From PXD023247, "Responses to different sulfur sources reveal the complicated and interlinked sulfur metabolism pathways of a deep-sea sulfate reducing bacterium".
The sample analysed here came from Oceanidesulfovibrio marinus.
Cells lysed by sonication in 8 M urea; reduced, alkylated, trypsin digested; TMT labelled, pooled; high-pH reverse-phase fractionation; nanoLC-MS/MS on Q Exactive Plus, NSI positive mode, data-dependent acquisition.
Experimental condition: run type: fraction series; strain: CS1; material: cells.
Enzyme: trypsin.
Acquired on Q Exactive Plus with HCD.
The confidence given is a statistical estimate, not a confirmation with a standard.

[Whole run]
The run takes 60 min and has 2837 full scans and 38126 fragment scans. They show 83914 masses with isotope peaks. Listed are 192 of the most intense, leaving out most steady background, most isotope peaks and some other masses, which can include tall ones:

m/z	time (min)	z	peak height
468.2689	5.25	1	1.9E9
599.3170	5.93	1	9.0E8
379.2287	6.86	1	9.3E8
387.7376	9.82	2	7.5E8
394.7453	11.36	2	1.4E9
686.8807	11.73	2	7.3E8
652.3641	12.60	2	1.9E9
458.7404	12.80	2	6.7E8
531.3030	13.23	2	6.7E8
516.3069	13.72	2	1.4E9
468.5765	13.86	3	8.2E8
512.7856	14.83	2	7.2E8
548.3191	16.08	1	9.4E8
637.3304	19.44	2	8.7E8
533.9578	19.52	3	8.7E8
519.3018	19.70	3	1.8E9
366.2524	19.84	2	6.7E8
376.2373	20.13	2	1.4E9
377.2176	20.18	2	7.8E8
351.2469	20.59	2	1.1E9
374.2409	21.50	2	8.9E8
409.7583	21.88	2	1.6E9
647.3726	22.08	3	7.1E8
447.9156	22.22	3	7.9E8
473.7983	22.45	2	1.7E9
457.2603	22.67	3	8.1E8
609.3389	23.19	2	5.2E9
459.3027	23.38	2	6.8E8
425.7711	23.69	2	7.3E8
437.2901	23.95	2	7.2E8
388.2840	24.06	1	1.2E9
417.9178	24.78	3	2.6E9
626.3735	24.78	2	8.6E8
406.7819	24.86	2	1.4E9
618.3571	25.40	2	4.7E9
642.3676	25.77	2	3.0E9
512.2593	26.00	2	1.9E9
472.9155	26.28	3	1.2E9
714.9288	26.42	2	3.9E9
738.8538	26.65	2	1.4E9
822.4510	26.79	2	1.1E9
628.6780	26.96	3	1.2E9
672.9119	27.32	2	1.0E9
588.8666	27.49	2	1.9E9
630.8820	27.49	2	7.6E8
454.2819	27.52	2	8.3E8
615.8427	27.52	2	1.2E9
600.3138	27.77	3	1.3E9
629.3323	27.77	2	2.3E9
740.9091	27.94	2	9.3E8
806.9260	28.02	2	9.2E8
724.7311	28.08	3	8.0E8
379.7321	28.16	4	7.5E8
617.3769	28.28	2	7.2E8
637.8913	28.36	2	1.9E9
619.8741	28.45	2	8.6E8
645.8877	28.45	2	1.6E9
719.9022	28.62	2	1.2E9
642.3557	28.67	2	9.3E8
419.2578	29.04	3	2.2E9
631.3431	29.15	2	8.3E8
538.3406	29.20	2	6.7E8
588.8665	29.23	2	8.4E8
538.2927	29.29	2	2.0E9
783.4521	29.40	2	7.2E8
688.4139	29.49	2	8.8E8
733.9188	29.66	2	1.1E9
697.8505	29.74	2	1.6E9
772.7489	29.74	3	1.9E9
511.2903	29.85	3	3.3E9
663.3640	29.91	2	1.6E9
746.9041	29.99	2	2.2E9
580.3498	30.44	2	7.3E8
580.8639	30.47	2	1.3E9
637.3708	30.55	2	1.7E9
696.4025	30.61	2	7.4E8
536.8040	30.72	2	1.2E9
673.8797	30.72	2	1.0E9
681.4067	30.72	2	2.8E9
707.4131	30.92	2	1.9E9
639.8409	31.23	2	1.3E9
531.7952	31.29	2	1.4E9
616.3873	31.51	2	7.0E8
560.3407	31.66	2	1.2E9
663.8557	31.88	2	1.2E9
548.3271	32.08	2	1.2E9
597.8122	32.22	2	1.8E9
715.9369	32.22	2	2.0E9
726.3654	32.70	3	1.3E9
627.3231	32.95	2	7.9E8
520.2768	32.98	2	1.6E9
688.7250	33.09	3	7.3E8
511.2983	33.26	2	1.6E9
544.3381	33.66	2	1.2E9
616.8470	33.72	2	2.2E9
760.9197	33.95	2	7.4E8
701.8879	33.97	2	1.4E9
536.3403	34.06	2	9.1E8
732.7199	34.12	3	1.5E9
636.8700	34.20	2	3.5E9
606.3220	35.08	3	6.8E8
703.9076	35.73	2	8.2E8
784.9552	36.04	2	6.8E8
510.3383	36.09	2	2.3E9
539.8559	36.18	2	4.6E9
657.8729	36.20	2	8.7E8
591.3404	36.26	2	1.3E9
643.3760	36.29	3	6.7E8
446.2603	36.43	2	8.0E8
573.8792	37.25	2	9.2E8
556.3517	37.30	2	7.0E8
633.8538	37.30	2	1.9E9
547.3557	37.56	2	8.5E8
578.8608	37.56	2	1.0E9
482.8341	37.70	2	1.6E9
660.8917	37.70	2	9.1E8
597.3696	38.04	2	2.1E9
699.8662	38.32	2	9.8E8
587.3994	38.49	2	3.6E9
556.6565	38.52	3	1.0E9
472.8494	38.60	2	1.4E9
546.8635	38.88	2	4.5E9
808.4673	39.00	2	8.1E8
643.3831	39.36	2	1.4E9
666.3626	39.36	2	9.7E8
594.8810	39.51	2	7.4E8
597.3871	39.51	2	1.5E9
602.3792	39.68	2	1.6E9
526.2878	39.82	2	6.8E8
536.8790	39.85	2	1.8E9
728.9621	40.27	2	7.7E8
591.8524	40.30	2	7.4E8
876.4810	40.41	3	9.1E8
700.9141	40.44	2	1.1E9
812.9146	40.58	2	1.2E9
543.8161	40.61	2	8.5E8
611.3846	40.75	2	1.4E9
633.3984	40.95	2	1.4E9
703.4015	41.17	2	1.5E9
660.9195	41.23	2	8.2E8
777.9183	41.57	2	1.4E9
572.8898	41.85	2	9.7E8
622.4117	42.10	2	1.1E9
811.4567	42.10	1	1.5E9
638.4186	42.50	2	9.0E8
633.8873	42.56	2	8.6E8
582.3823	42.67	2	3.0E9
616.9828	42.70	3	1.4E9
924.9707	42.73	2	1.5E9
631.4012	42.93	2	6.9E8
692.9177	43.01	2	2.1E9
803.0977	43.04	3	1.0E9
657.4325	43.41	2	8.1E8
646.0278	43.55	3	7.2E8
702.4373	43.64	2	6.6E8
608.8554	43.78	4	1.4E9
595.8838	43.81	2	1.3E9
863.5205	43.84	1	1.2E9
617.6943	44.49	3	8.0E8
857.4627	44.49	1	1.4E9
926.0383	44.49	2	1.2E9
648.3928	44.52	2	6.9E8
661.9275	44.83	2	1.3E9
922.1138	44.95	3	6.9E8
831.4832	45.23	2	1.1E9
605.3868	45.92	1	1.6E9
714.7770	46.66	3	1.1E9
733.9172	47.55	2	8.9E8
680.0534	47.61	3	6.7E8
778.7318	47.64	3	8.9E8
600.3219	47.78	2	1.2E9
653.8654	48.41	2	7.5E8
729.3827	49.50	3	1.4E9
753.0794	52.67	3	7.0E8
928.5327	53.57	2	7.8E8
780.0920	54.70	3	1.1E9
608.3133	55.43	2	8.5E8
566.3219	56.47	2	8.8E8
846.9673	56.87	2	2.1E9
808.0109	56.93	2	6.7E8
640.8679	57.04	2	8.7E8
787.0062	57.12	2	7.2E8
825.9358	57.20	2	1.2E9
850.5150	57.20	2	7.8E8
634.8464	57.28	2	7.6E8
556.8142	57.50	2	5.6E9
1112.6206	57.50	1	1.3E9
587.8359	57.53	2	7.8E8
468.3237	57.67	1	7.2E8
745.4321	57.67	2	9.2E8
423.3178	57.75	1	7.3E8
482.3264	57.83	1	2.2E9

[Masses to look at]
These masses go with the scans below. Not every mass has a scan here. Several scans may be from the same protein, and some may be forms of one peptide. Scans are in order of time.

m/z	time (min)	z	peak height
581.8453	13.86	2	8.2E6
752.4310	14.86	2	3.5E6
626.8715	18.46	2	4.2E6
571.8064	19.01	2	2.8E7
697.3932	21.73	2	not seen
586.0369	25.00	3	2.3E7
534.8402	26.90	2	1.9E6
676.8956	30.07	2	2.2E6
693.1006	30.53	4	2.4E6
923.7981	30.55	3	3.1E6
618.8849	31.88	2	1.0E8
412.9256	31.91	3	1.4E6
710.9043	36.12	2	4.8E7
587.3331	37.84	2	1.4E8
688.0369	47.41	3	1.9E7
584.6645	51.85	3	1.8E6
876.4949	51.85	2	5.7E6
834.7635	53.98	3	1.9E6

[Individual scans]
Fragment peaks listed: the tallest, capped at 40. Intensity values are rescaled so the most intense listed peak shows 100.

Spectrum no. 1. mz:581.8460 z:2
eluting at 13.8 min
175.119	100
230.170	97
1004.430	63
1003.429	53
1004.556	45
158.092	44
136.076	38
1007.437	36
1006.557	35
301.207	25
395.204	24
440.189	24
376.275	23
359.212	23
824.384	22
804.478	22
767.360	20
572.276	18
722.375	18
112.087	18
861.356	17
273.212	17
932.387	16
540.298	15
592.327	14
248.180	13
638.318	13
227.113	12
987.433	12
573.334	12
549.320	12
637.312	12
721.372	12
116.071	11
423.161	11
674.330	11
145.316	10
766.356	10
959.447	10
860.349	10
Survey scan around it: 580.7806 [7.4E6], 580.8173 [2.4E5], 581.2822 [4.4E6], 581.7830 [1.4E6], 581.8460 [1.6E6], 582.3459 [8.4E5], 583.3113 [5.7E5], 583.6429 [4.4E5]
Putative peptide: [+229.1629]-ESGGNIK[+229.1629]
Posterior probability: 90%
Protein: TRAP transporter substrate-binding protein (E8L03_07090, A0ABX6NDM4)
Annotation:
175.119	100 (?)
230.170	97 (whole tag)
1004.430	63 (?)
1003.429	53 (?)
1004.556	45 (?)
158.092	44 (?)
136.076	38 (?)
1007.437	36 (?)
1006.557	35 (?)
301.207	25 (?)
395.204	24 (?)
440.189	24 (?)
376.275	23 (y1+)
359.212	23 (b1+)
824.384	22 (?)
804.478	22 (y6+)
767.360	20 (?)
572.276	18 (?)
722.375	18 (?)
112.087	18 (?)
861.356	17 (?)
273.212	17 (?)
932.387	16 (?)
540.298	15 (?)
592.327	14 (?)
248.180	13 (?)
638.318	13 (?)
227.113	12 (?)
987.433	12 (?)
573.334	12 (parent-NH3++)
549.320	12 (?)
637.312	12 (?)
721.372	12 (?)
116.071	11 (?)
423.161	11 (?)
674.330	11 (b5+)
145.316	10 (?)
766.356	10 (?)
959.447	10 (?)
860.349	10 (?)

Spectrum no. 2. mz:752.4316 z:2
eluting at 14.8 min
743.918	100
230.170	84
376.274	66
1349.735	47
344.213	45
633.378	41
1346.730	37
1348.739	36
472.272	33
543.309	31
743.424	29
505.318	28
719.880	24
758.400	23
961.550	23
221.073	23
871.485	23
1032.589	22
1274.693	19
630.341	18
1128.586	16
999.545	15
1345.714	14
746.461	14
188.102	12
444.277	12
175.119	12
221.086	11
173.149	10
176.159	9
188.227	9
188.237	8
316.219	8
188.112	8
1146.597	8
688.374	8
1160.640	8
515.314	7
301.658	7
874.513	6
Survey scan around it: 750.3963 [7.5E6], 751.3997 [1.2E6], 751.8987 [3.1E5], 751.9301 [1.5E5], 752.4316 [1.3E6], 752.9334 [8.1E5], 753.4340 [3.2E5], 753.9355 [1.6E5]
Putative peptide: [+229.1629]-NQASQIQEK[+229.1629]
Posterior probability: 99%
Protein: HAMP domain-containing protein (E8L03_17095, A0ABX6NIQ4)
Annotation:
743.918	100 (parent-NH3++)
230.170	84 (whole tag)
376.274	66 (y1+)
1349.735	47 (?)
344.213	45 (b1+)
633.378	41 (y3+)
1346.730	37 (?)
1348.739	36 (?)
472.272	33 (b2+)
543.309	31 (b3+)
743.424	29 (parent-H2O++)
505.318	28 (y2+)
719.880	24 (?)
758.400	23 (b5+)
961.550	23 (y6+)
221.073	23 (?)
871.485	23 (b6+)
1032.589	22 (y7+)
1274.693	19 (?)
630.341	18 (b4+)
1128.586	16 (b8+)
999.545	15 (b7+)
1345.714	14 (?)
746.461	14 (y4+)
188.102	12 (?)
444.277	12 (a2+)
175.119	12 (?)
221.086	11 (?)
173.149	10 (?)
176.159	9 (?)
188.227	9 (?)
188.237	8 (?)
316.219	8 (a1+)
188.112	8 (?)
1146.597	8 (?)
688.374	8 (?)
1160.640	8 (y8+)
515.314	7 (a3+)
301.658	7 (?)
874.513	6 (y5+)

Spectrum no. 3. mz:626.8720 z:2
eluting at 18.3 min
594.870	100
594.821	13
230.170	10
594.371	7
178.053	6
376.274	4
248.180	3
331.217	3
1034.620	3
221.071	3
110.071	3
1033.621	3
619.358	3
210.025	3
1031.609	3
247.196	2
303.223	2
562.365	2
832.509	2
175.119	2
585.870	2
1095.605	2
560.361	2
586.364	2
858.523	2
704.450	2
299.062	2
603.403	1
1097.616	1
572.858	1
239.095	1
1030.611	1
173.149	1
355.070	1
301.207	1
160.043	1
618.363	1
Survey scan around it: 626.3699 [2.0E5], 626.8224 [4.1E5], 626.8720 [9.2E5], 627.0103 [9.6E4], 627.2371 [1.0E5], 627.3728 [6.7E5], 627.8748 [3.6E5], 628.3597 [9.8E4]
Putative peptide: [+229.1629]-TM[+15.9949]ATNLK[+229.1629]
Posterior probability: 90%
Protein: HAMP domain-containing protein (E8L03_17095, A0ABX6NIQ4)
Annotation:
594.870	100 (parent-CH4SO++)
594.821	13 (?)
230.170	10 (whole tag)
594.371	7 (?)
178.053	6 (?)
376.274	4 (y1+)
248.180	3 (?)
331.217	3 (b1+)
1034.620	3 (?)
221.071	3 (?)
110.071	3 (?)
1033.621	3 (?)
619.358	3 (?)
210.025	3 (?)
1031.609	3 (?)
247.196	2 (?)
303.223	2 (a1+)
562.365	2 (?)
832.509	2 (?)
175.119	2 (?)
585.870	2 (?)
1095.605	2 (?)
560.361	2 (?)
586.364	2 (?)
858.523	2 (y6-CH4SO+)
704.450	2 (y4+)
299.062	2 (?)
603.403	1 (y3+)
1097.616	1 (?)
572.858	1 (?)
239.095	1 (?)
1030.611	1 (?)
173.149	1 (?)
355.070	1 (?)
301.207	1 (?)
160.043	1 (?)
618.363	1 (parent-NH3++)

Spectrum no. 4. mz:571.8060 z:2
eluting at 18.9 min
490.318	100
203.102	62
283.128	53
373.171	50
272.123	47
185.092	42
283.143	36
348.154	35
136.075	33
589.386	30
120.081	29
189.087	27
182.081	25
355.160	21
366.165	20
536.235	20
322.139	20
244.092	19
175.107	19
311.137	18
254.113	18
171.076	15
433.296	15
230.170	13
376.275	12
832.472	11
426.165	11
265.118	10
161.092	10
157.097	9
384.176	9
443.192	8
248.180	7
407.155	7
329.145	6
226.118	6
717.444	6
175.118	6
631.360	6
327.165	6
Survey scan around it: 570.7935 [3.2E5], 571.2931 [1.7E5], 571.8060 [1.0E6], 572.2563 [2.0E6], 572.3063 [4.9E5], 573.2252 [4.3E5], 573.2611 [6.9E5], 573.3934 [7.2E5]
Putative peptide: FYDQVGGK[+229.1629]
Posterior probability: 99%
Protein: TRAP transporter substrate-binding protein (E8L03_07090, A0ABX6NDM4)
Annotation:
490.318	100 (y3+)
203.102	62 (?)
283.128	53 (?)
373.171	50 (?)
272.123	47 (?)
185.092	42 (?)
283.143	36 (a2+)
348.154	35 (?)
136.075	33 (Y immonium)
589.386	30 (y4+)
120.081	29 (F immonium)
189.087	27 (?)
182.081	25 (?)
355.160	21 (?)
366.165	20 (?)
536.235	20 (?)
322.139	20 (?)
244.092	19 (?)
175.107	19 (?)
311.137	18 (b2+)
254.113	18 (?)
171.076	15 (?)
433.296	15 (y2+)
230.170	13 (whole tag)
376.275	12 (y1+)
832.472	11 (y6+)
426.165	11 (b3+)
265.118	10 (?)
161.092	10 (?)
157.097	9 (?)
384.176	9 (?)
443.192	8 (?)
248.180	7 (?)
407.155	7 (int YDQ)
329.145	6 (?)
226.118	6 (?)
717.444	6 (y5+)
175.118	6 (?)
631.360	6 (?)
327.165	6 (?)

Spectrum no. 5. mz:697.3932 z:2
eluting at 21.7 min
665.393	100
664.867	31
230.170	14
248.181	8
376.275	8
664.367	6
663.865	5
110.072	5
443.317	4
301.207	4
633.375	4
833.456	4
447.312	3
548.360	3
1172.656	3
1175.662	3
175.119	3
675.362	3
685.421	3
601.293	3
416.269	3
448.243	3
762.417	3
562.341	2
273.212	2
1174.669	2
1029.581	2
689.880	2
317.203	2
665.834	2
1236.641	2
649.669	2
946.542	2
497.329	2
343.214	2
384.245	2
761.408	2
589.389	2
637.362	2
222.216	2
Putative peptide: [+229.1629]-AM[+15.9949]IAEAGEK[+229.1629]
Posterior probability: 90%
Protein: HAMP domain-containing protein (E8L03_17095, A0ABX6NIQ4)
Annotation:
665.393	100 (parent-CH4SO++)
664.867	31 (?)
230.170	14 (whole tag)
248.181	8 (?)
376.275	8 (y1+)
664.367	6 (?)
663.865	5 (?)
110.072	5 (?)
443.317	4 (?)
301.207	4 (b1+)
633.375	4 (y4+)
833.456	4 (y6+)
447.312	3 (?)
548.360	3 (?)
1172.656	3 (?)
1175.662	3 (?)
175.119	3 (?)
675.362	3 (?)
685.421	3 (?)
601.293	3 (?)
416.269	3 (?)
448.243	3 (b2+)
762.417	3 (y5+)
562.341	2 (y3+)
273.212	2 (a1+)
1174.669	2 (?)
1029.581	2 (y8-CH4SO+)
689.880	2 (?)
317.203	2 (?)
665.834	2 (?)
1236.641	2 (?)
649.669	2 (?)
946.542	2 (y7+)
497.329	2 (b3-CH4SO+)
343.214	2 (?)
384.245	2 (b2-CH4SO+)
761.408	2 (b5+)
589.389	2 (?)
637.362	2 (?)
222.216	2 (?)

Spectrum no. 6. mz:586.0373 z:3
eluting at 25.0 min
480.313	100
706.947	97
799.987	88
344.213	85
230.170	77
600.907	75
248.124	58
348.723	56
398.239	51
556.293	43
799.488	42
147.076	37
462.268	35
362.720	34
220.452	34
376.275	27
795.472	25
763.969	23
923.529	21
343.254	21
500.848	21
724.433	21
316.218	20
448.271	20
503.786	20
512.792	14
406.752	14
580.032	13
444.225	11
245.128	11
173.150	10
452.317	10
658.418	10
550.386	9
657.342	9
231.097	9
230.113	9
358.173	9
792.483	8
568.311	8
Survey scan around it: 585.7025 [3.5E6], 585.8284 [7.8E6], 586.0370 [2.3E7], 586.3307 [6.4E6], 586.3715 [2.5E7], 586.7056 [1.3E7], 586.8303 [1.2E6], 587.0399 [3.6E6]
Putative peptide: [+229.1629]-NPDTVGK[+229.1629]PLK[+229.1629]
Posterior probability: 99%
Protein: HAMP domain-containing protein (E8L03_17095, A0ABX6NIQ4)
Annotation:
480.313	100 (?)
706.947	97 (y9++)
799.987	88 (?)
344.213	85 (b1+)
230.170	77 (whole tag)
600.907	75 (y7++)
248.124	58 (?)
348.723	56 (?)
398.239	51 (?)
556.293	43 (b3+)
799.488	42 (?)
147.076	37 (?)
462.268	35 (?)
362.720	34 (?)
220.452	34 (?)
376.275	27 (y1+)
795.472	25 (?)
763.969	23 (?)
923.529	21 (?)
343.254	21 (?)
500.848	21 (y5++)
724.433	21 (?)
316.218	20 (a1+)
448.271	20 (?)
503.786	20 (?)
512.792	14 (?)
406.752	14 (?)
580.032	13 (parent-H2O+++)
444.225	11 (?)
245.128	11 (?)
173.150	10 (?)
452.317	10 (?)
658.418	10 (y8++)
550.386	9 (y6++)
657.342	9 (b4+)
231.097	9 (?)
230.113	9 (?)
358.173	9 (?)
792.483	8 (?)
568.311	8 (?)

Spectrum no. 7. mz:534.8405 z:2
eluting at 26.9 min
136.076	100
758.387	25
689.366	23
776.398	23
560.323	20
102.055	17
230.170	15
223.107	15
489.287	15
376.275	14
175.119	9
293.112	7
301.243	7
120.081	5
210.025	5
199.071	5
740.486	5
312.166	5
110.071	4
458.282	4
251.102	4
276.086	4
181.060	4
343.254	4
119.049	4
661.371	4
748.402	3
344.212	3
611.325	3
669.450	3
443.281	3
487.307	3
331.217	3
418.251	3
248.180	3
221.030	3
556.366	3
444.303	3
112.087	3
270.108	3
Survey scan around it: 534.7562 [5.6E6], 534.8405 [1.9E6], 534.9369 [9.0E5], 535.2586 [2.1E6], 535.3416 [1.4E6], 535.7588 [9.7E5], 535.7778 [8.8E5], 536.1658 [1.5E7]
Putative peptide: [+229.1629]-NVILAPGR
Posterior probability: 80%
Protein: FAD-dependent oxidoreductase (E8L03_18010, A0ABX6NJ63), if the peptide is right
Annotation:
136.076	100 (?)
758.387	25 (?)
689.366	23 (?)
776.398	23 (?)
560.323	20 (?)
102.055	17 (?)
230.170	15 (whole tag)
223.107	15 (?)
489.287	15 (?)
376.275	14 (?)
175.119	9 (y1+)
293.112	7 (?)
301.243	7 (?)
120.081	5 (?)
210.025	5 (?)
199.071	5 (?)
740.486	5 (b5+)
312.166	5 (y3-NH3+)
110.071	4 (?)
458.282	4 (?)
251.102	4 (?)
276.086	4 (?)
181.060	4 (?)
343.254	4 (?)
119.049	4 (?)
661.371	4 (?)
748.402	3 (?)
344.212	3 (b1+)
611.325	3 (?)
669.450	3 (b4+)
443.281	3 (b2+)
487.307	3 (?)
331.217	3 (?)
418.251	3 (?)
248.180	3 (?)
221.030	3 (?)
556.366	3 (b3+)
444.303	3 (?)
112.087	3 (R-NH3 immonium)
270.108	3 (?)

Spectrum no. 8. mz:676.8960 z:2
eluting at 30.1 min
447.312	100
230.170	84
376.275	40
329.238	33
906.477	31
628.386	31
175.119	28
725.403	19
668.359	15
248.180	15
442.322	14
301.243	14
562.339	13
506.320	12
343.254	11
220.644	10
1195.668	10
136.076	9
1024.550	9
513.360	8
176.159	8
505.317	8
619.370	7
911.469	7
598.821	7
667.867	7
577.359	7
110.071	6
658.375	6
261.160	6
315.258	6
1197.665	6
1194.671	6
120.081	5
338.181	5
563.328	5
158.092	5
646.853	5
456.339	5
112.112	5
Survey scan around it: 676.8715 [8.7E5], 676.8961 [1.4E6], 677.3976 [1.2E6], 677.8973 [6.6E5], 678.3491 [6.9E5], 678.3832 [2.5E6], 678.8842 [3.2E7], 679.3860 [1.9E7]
Putative peptide: [+229.1629]-VLADYN[+0.9840]AK[+229.1629]
Posterior probability: 99%
Protein: NADH-quinone oxidoreductase subunit M (DQK91_03435, A0A6P1ZKV0)
Annotation:
447.312	100 (y2+)
230.170	84 (whole tag)
376.275	40 (y1+)
329.238	33 (b1+)
906.477	31 (b6+)
628.386	31 (b4+)
175.119	28 (?)
725.403	19 (y4+)
668.359	15 (?)
248.180	15 (?)
442.322	14 (b2+)
301.243	14 (a1+)
562.339	13 (y3+)
506.320	12 (?)
343.254	11 (?)
220.644	10 (?)
1195.668	10 (?)
136.076	9 (Y immonium)
1024.550	9 (y7+)
513.360	8 (b3+)
176.159	8 (?)
505.317	8 (?)
619.370	7 (?)
911.469	7 (y6+)
598.821	7 (?)
667.867	7 (?)
577.359	7 (?)
110.071	6 (?)
658.375	6 (?)
261.160	6 (?)
315.258	6 (?)
1197.665	6 (?)
1194.671	6 (?)
120.081	5 (?)
338.181	5 (?)
563.328	5 (?)
158.092	5 (?)
646.853	5 (?)
456.339	5 (?)
112.112	5 (?)

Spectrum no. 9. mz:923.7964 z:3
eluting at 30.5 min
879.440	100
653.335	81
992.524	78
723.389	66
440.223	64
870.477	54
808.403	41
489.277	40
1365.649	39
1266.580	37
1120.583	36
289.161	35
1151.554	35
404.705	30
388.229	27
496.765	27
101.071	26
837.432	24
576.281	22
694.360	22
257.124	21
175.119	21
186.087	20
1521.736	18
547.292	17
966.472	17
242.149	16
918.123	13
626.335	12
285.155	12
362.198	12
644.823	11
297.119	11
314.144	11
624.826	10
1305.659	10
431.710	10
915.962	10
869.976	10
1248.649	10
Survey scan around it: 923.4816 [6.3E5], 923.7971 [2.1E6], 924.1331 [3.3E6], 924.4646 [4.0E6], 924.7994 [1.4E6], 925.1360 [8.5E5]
Putative peptide: [+229.1629]-SETFNALQQGVVDGQENPHTVNR
Posterior probability: 99%
Protein: TRAP transporter substrate-binding protein (E8L03_07090, A0ABX6NDM4)
Annotation:
879.440	100 (b6+)
653.335	81 (?)
992.524	78 (b7+)
723.389	66 (y6+)
440.223	64 (?)
870.477	54 (?)
808.403	41 (b5+)
489.277	40 (y4+)
1365.649	39 (y12+)
1266.580	37 (y11+)
1120.583	36 (b8+)
289.161	35 (y2+)
1151.554	35 (y10+)
404.705	30 (?)
388.229	27 (y3+)
496.765	27 (?)
101.071	26 (Q immonium)
837.432	24 (y7+)
576.281	22 (y10++)
694.360	22 (b4+)
257.124	21 (int QQ)
175.119	21 (y1+)
186.087	20 (int NA)
1521.736	18 (y14+)
547.292	17 (b3+)
966.472	17 (y8+)
242.149	16 (int LQ)
918.123	13 (parent-NH3+++)
626.335	12 (y5+)
285.155	12 (int QGV)
362.198	12 (y6++)
644.823	11 (?)
297.119	11 (?)
314.144	11 (int QQG)
624.826	10 (?)
1305.659	10 (b10+)
431.710	10 (?)
915.962	10 (?)
869.976	10 (?)
1248.649	10 (b9+)

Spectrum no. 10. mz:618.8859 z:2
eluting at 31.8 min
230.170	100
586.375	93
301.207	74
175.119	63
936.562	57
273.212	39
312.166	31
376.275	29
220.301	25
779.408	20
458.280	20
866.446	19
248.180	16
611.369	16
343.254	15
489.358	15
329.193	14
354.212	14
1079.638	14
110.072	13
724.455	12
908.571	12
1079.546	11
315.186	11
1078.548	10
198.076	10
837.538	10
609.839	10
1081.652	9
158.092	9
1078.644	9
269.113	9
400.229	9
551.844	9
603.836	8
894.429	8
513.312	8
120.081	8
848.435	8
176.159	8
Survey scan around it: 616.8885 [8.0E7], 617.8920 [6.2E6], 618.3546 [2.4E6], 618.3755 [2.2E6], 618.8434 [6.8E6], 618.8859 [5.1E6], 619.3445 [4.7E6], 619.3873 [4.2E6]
Putative peptide: [+229.1629]-APNVILAPGR
Posterior probability: 99%
Protein: FAD-dependent oxidoreductase (E8L03_18010, A0ABX6NJ63)
Annotation:
230.170	100 (whole tag)
586.375	93 (?)
301.207	74 (b1+)
175.119	63 (y1+)
936.562	57 (y9+)
273.212	39 (a1+)
312.166	31 (y3-NH3+)
376.275	29 (?)
220.301	25 (?)
779.408	20 (?)
458.280	20 (?)
866.446	19 (?)
248.180	16 (?)
611.369	16 (b4+)
343.254	15 (?)
489.358	15 (?)
329.193	14 (y3+)
354.212	14 (?)
1079.638	14 (?)
110.072	13 (?)
724.455	12 (b5+)
908.571	12 (b7+)
1079.546	11 (?)
315.186	11 (?)
1078.548	10 (?)
198.076	10 (?)
837.538	10 (b6+)
609.839	10 (?)
1081.652	9 (?)
158.092	9 (y1-NH3+)
1078.644	9 (?)
269.113	9 (?)
400.229	9 (y4+)
551.844	9 (?)
603.836	8 (?)
894.429	8 (?)
513.312	8 (y5+)
120.081	8 (?)
848.435	8 (?)
176.159	8 (?)

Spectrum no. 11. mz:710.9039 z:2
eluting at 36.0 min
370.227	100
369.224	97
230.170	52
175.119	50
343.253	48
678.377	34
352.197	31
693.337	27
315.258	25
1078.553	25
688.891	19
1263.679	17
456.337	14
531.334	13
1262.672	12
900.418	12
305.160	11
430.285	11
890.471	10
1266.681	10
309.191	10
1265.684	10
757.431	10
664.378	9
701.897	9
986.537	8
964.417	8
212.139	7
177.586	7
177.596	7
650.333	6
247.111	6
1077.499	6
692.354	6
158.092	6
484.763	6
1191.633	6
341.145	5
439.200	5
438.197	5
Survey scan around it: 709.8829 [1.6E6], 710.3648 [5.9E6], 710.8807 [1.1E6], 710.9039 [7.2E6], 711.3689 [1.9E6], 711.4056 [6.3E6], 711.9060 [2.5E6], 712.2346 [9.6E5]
Putative peptide: [+229.1629]-ISTPEQTIFR
Posterior probability: 99%
Protein: (Fe-S)-binding protein (DQK91_07080, A0A6P1ZIN7)
Annotation:
370.227	100 (?)
369.224	97 (?)
230.170	52 (whole tag)
175.119	50 (y1+)
343.253	48 (b1+)
678.377	34 (?)
352.197	31 (?)
693.337	27 (?)
315.258	25 (a1+)
1078.553	25 (y9+)
688.891	19 (?)
1263.679	17 (?)
456.337	14 (?)
531.334	13 (b3+)
1262.672	12 (?)
900.418	12 (?)
305.160	11 (y2-NH3+)
430.285	11 (b2+)
890.471	10 (y7+)
1266.681	10 (?)
309.191	10 (?)
1265.684	10 (?)
757.431	10 (b5+)
664.378	9 (y5+)
701.897	9 (parent-H2O++)
986.537	8 (b7+)
964.417	8 (?)
212.139	7 (?)
177.586	7 (?)
177.596	7 (?)
650.333	6 (?)
247.111	6 (?)
1077.499	6 (?)
692.354	6 (?)
158.092	6 (y1-NH3+)
484.763	6 (?)
1191.633	6 (?)
341.145	5 (?)
439.200	5 (?)
438.197	5 (?)

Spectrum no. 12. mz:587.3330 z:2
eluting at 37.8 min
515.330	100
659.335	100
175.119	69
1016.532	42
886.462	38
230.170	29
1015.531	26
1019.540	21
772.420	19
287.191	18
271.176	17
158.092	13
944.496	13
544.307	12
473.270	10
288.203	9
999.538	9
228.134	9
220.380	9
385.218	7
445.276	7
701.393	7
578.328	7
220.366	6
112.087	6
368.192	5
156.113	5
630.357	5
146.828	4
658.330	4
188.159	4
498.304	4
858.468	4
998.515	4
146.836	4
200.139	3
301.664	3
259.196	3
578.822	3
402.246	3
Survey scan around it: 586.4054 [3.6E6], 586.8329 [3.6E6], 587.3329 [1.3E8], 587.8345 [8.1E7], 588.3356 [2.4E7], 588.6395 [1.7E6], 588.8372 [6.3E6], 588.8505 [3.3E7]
Putative peptide: [+229.1629]-GWADLNLR
Posterior probability: 99%
Protein: NADH-quinone oxidoreductase subunit M (DQK91_03435, A0A6P1ZKV0)
Annotation:
515.330	100 (y4+)
659.335	100 (b4+)
175.119	69 (y1+)
1016.532	42 (?)
886.462	38 (b6+)
230.170	29 (whole tag)
1015.531	26 (?)
1019.540	21 (?)
772.420	19 (b5+)
287.191	18 (b1+)
271.176	17 (y2-NH3+)
158.092	13 (y1-NH3+)
944.496	13 (?)
544.307	12 (b3+)
473.270	10 (b2+)
288.203	9 (y2+)
999.538	9 (b7+)
228.134	9 (int LN)
220.380	9 (?)
385.218	7 (y3-NH3+)
445.276	7 (a2+)
701.393	7 (y6+)
578.328	7 (parent-H2O++)
220.366	6 (?)
112.087	6 (R-NH3 immonium)
368.192	5 (?)
156.113	5 (?)
630.357	5 (y5+)
146.828	4 (?)
658.330	4 (?)
188.159	4 (?)
498.304	4 (y4-NH3+)
858.468	4 (a6+)
998.515	4 (?)
146.836	4 (?)
200.139	3 (int LN-CO)
301.664	3 (?)
259.196	3 (a1+)
578.822	3 (parent-NH3++)
402.246	3 (y3+)

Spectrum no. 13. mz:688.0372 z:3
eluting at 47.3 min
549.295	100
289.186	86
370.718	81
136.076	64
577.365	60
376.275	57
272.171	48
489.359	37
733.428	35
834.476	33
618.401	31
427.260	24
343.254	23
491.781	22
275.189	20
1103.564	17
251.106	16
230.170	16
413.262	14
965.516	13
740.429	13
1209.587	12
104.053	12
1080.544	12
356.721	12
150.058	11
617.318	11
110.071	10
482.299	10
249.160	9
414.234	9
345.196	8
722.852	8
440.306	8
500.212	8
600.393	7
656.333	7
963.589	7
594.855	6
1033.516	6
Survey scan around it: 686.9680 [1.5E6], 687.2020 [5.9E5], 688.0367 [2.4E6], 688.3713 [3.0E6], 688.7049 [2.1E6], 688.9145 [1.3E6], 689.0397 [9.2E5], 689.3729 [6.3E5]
Putative peptide: [+229.1629]-LPHYIEDMTDELK[+229.1629]
Posterior probability: 99%
Protein: FAD-dependent oxidoreductase (E8L03_18010, A0ABX6NJ63)
Annotation:
549.295	100 (b7++)
289.186	86 (b3++)
370.718	81 (b4++)
136.076	64 (Y immonium)
577.365	60 (b3+)
376.275	57 (y1+)
272.171	48 (?)
489.359	37 (y2+)
733.428	35 (y4+)
834.476	33 (y5+)
618.401	31 (y3+)
427.260	24 (b5++)
343.254	23 (b1+)
491.781	22 (b6++)
275.189	20 (?)
1103.564	17 (?)
251.106	16 (?)
230.170	16 (whole tag)
413.262	14 (?)
965.516	13 (y6+)
740.429	13 (b4+)
1209.587	12 (y8+)
104.053	12 (M immonium)
1080.544	12 (y7+)
356.721	12 (?)
150.058	11 (?)
617.318	11 (?)
110.071	10 (H immonium)
482.299	10 (?)
249.160	9 (?)
414.234	9 (?)
345.196	8 (?)
722.852	8 (b10++)
440.306	8 (b2+)
500.212	8 (?)
600.393	7 (y3-H2O+)
656.333	7 (b9-H2O++)
963.589	7 (?)
594.855	6 (?)
1033.516	6 (?)

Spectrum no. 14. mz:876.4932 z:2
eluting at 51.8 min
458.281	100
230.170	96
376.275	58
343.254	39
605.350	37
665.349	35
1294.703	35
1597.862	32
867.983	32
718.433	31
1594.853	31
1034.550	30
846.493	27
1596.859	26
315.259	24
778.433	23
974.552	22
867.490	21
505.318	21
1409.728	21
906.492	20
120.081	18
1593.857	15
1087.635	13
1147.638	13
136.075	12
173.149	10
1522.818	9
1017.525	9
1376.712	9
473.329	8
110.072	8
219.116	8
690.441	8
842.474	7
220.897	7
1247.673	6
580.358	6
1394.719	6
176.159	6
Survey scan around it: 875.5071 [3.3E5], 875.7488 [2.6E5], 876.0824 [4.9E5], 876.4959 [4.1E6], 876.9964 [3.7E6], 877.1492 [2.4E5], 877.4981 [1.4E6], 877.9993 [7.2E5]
Putative peptide: [+229.1629]-LN[+0.9840]FIQQLC[+57.0215]EK[+229.1629]
Posterior probability: 99%
Protein: HAMP domain-containing protein (E8L03_17095, A0ABX6NIQ4)
Annotation:
458.281	100 (b2+)
230.170	96 (whole tag)
376.275	58 (y1+)
343.254	39 (b1+)
605.350	37 (b3+)
665.349	35 (y3+)
1294.703	35 (y8+)
1597.862	32 (?)
867.983	32 (parent-NH3++)
718.433	31 (b4+)
1594.853	31 (?)
1034.550	30 (y6+)
846.493	27 (b5+)
1596.859	26 (?)
315.259	24 (a1+)
778.433	23 (y4+)
974.552	22 (b6+)
867.490	21 (parent-H2O++)
505.318	21 (y2+)
1409.728	21 (y9+)
906.492	20 (y5+)
120.081	18 (F immonium)
1593.857	15 (?)
1087.635	13 (b7+)
1147.638	13 (y7+)
136.075	12 (?)
173.149	10 (?)
1522.818	9 (?)
1017.525	9 (y6-NH3+)
1376.712	9 (b9+)
473.329	8 (?)
110.072	8 (?)
219.116	8 (?)
690.441	8 (a4+)
842.474	7 (?)
220.897	7 (?)
1247.673	6 (b8+)
580.358	6 (?)
1394.719	6 (?)
176.159	6 (?)

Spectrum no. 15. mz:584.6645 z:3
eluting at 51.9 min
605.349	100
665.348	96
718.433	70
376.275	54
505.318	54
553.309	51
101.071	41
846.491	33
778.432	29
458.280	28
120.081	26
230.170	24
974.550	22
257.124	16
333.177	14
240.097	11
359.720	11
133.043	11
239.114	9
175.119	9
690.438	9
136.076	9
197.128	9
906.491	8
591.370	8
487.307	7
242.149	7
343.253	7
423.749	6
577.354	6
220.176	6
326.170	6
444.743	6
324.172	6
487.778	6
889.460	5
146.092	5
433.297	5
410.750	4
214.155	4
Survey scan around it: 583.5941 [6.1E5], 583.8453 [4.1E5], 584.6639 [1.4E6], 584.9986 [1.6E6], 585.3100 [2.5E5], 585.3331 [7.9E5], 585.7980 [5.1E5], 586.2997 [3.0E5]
The same neutral mass as scan 14, in a different charge state and at about the same time. Shared peaks include that scan's b4+, b5+, b6+, y1+, y2+, y3+, y4+ and y5+.
Putative peptide: [+229.1629]-LN[+0.9840]FIQQLC[+57.0215]EK[+229.1629]
Posterior probability: 99%
Protein: HAMP domain-containing protein (E8L03_17095, A0ABX6NIQ4)
Annotation:
605.349	100 (b3+)
665.348	96 (y3+)
718.433	70 (b4+)
376.275	54 (y1+)
505.318	54 (y2+)
553.309	51 (?)
101.071	41 (Q immonium)
846.491	33 (b5+)
778.432	29 (y4+)
458.280	28 (b2+)
120.081	26 (F immonium)
230.170	24 (whole tag)
974.550	22 (b6+)
257.124	16 (int QQ)
333.177	14 (y3++)
240.097	11 (?)
359.720	11 (?)
133.043	11 (C(cam) immonium)
239.114	9 (?)
175.119	9 (?)
690.438	9 (a4+)
136.076	9 (?)
197.128	9 (?)
906.491	8 (y5+)
591.370	8 (?)
487.307	7 (y2-H2O+)
242.149	7 (int IQ)
343.253	7 (b1+)
423.749	6 (?)
577.354	6 (a3+)
220.176	6 (?)
326.170	6 (?)
444.743	6 (y5-H2O++)
324.172	6 (y3-H2O++)
487.778	6 (?)
889.460	5 (y5-NH3+)
146.092	5 (?)
433.297	5 (?)
410.750	4 (?)
214.155	4 (int IQ-CO)

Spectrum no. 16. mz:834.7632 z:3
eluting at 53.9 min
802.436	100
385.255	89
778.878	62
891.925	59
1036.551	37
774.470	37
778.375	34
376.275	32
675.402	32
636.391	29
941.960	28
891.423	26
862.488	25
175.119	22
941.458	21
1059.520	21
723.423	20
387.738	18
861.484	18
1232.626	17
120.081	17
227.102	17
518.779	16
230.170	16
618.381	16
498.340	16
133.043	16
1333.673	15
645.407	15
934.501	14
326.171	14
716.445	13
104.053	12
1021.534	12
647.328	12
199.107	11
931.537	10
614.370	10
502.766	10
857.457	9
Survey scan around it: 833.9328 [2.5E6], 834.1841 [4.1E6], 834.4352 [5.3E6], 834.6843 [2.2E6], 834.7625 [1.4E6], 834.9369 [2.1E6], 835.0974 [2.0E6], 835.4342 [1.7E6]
Putative peptide: [+229.1629]-FQLGNPGFQFTEFAEWVPR via the M+3 peak
Posterior probability: 25%
Protein: NADH-quinone oxidoreductase subunit M (DQK91_03435, A0A6P1ZKV0), if the peptide is right
Annotation:
802.436	100 (?)
385.255	89 (?)
778.878	62 (y12++)
891.925	59 (?)
1036.551	37 (?)
774.470	37 (?)
778.375	34 (?)
376.275	32 (?)
675.402	32 (b4+)
636.391	29 (?)
941.960	28 (?)
891.423	26 (?)
862.488	25 (?)
175.119	22 (y1+)
941.458	21 (?)
1059.520	21 (?)
723.423	20 (?)
387.738	18 (?)
861.484	18 (?)
1232.626	17 (?)
120.081	17 (F immonium)
227.102	17 (?)
518.779	16 (?)
230.170	16 (whole tag)
618.381	16 (b3+)
498.340	16 (?)
133.043	16 (?)
1333.673	15 (?)
645.407	15 (?)
934.501	14 (?)
326.171	14 (?)
716.445	13 (?)
104.053	12 (?)
1021.534	12 (?)
647.328	12 (?)
199.107	11 (?)
931.537	10 (?)
614.370	10 (?)
502.766	10 (?)
857.457	9 (?)

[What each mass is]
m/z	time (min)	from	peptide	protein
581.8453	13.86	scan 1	[+229.1629]-ESGGNIK[+229.1629]	TRAP transporter substrate-binding protein (A0ABX6NDM4)
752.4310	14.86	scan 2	[+229.1629]-NQASQIQEK[+229.1629]	HAMP domain-containing protein (A0ABX6NIQ4)
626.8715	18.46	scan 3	[+229.1629]-TM[+15.9949]ATNLK[+229.1629]	HAMP domain-containing protein (A0ABX6NIQ4)
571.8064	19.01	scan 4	FYDQVGGK[+229.1629]	TRAP transporter substrate-binding protein (A0ABX6NDM4)
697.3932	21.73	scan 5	[+229.1629]-AM[+15.9949]IAEAGEK[+229.1629]	HAMP domain-containing protein (A0ABX6NIQ4)
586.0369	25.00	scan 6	[+229.1629]-NPDTVGK[+229.1629]PLK[+229.1629]	HAMP domain-containing protein (A0ABX6NIQ4)
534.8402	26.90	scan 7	[+229.1629]-NVILAPGR (uncertain)	FAD-dependent oxidoreductase (A0ABX6NJ63), if the peptide is right
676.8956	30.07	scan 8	[+229.1629]-VLADYN[+0.9840]AK[+229.1629]	NADH-quinone oxidoreductase subunit M (A0A6P1ZKV0)
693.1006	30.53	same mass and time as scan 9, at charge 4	[+229.1629]-SETFNALQQGVVDGQENPHTVNR	TRAP transporter substrate-binding protein (A0ABX6NDM4)
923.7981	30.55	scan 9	[+229.1629]-SETFNALQQGVVDGQENPHTVNR	TRAP transporter substrate-binding protein (A0ABX6NDM4)
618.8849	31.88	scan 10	[+229.1629]-APNVILAPGR	FAD-dependent oxidoreductase (A0ABX6NJ63)
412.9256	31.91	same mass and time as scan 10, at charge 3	[+229.1629]-APNVILAPGR	FAD-dependent oxidoreductase (A0ABX6NJ63)
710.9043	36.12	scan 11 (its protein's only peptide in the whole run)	[+229.1629]-ISTPEQTIFR	(Fe-S)-binding protein (A0A6P1ZIN7) (rests on one peptide)
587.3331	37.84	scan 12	[+229.1629]-GWADLNLR	NADH-quinone oxidoreductase subunit M (A0A6P1ZKV0)
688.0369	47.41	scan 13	[+229.1629]-LPHYIEDMTDELK[+229.1629]	FAD-dependent oxidoreductase (A0ABX6NJ63)
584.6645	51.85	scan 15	[+229.1629]-LN[+0.9840]FIQQLC[+57.0215]EK[+229.1629]	HAMP domain-containing protein (A0ABX6NIQ4)
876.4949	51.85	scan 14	[+229.1629]-LN[+0.9840]FIQQLC[+57.0215]EK[+229.1629]	HAMP domain-containing protein (A0ABX6NIQ4)
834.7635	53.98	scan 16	[+229.1629]-FQLGNPGFQFTEFAEWVPR via the M+3 peak (only a guess)	NADH-quinone oxidoreductase subunit M (A0A6P1ZKV0), if the peptide is right

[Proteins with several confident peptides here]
- Scans 1, 4 and 9: 3 peptides of TRAP transporter substrate-binding protein (E8L03_07090, A0ABX6NDM4). These scans cover residues 56-62, 197-219 and 313-320 of its 332 residues.
- Scans 2, 3, 5, 6, 14 and 15: 5 peptides of HAMP domain-containing protein (E8L03_17095, A0ABX6NIQ4). These scans cover residues 62-70, 236-245, 272-281 and 421-436 of its 758 residues.
- Scans 8 and 12: 2 peptides of NADH-quinone oxidoreductase subunit M (DQK91_03435, A0A6P1ZKV0). These scans cover residues 443-450 and 483-490 of its 534 residues. Scan 16 may belong here too.
- Scans 10 and 13: 2 peptides of FAD-dependent oxidoreductase (E8L03_18010, A0ABX6NJ63). These scans cover residues 155-167 and 201-210 of its 468 residues. Scan 7 may belong here too.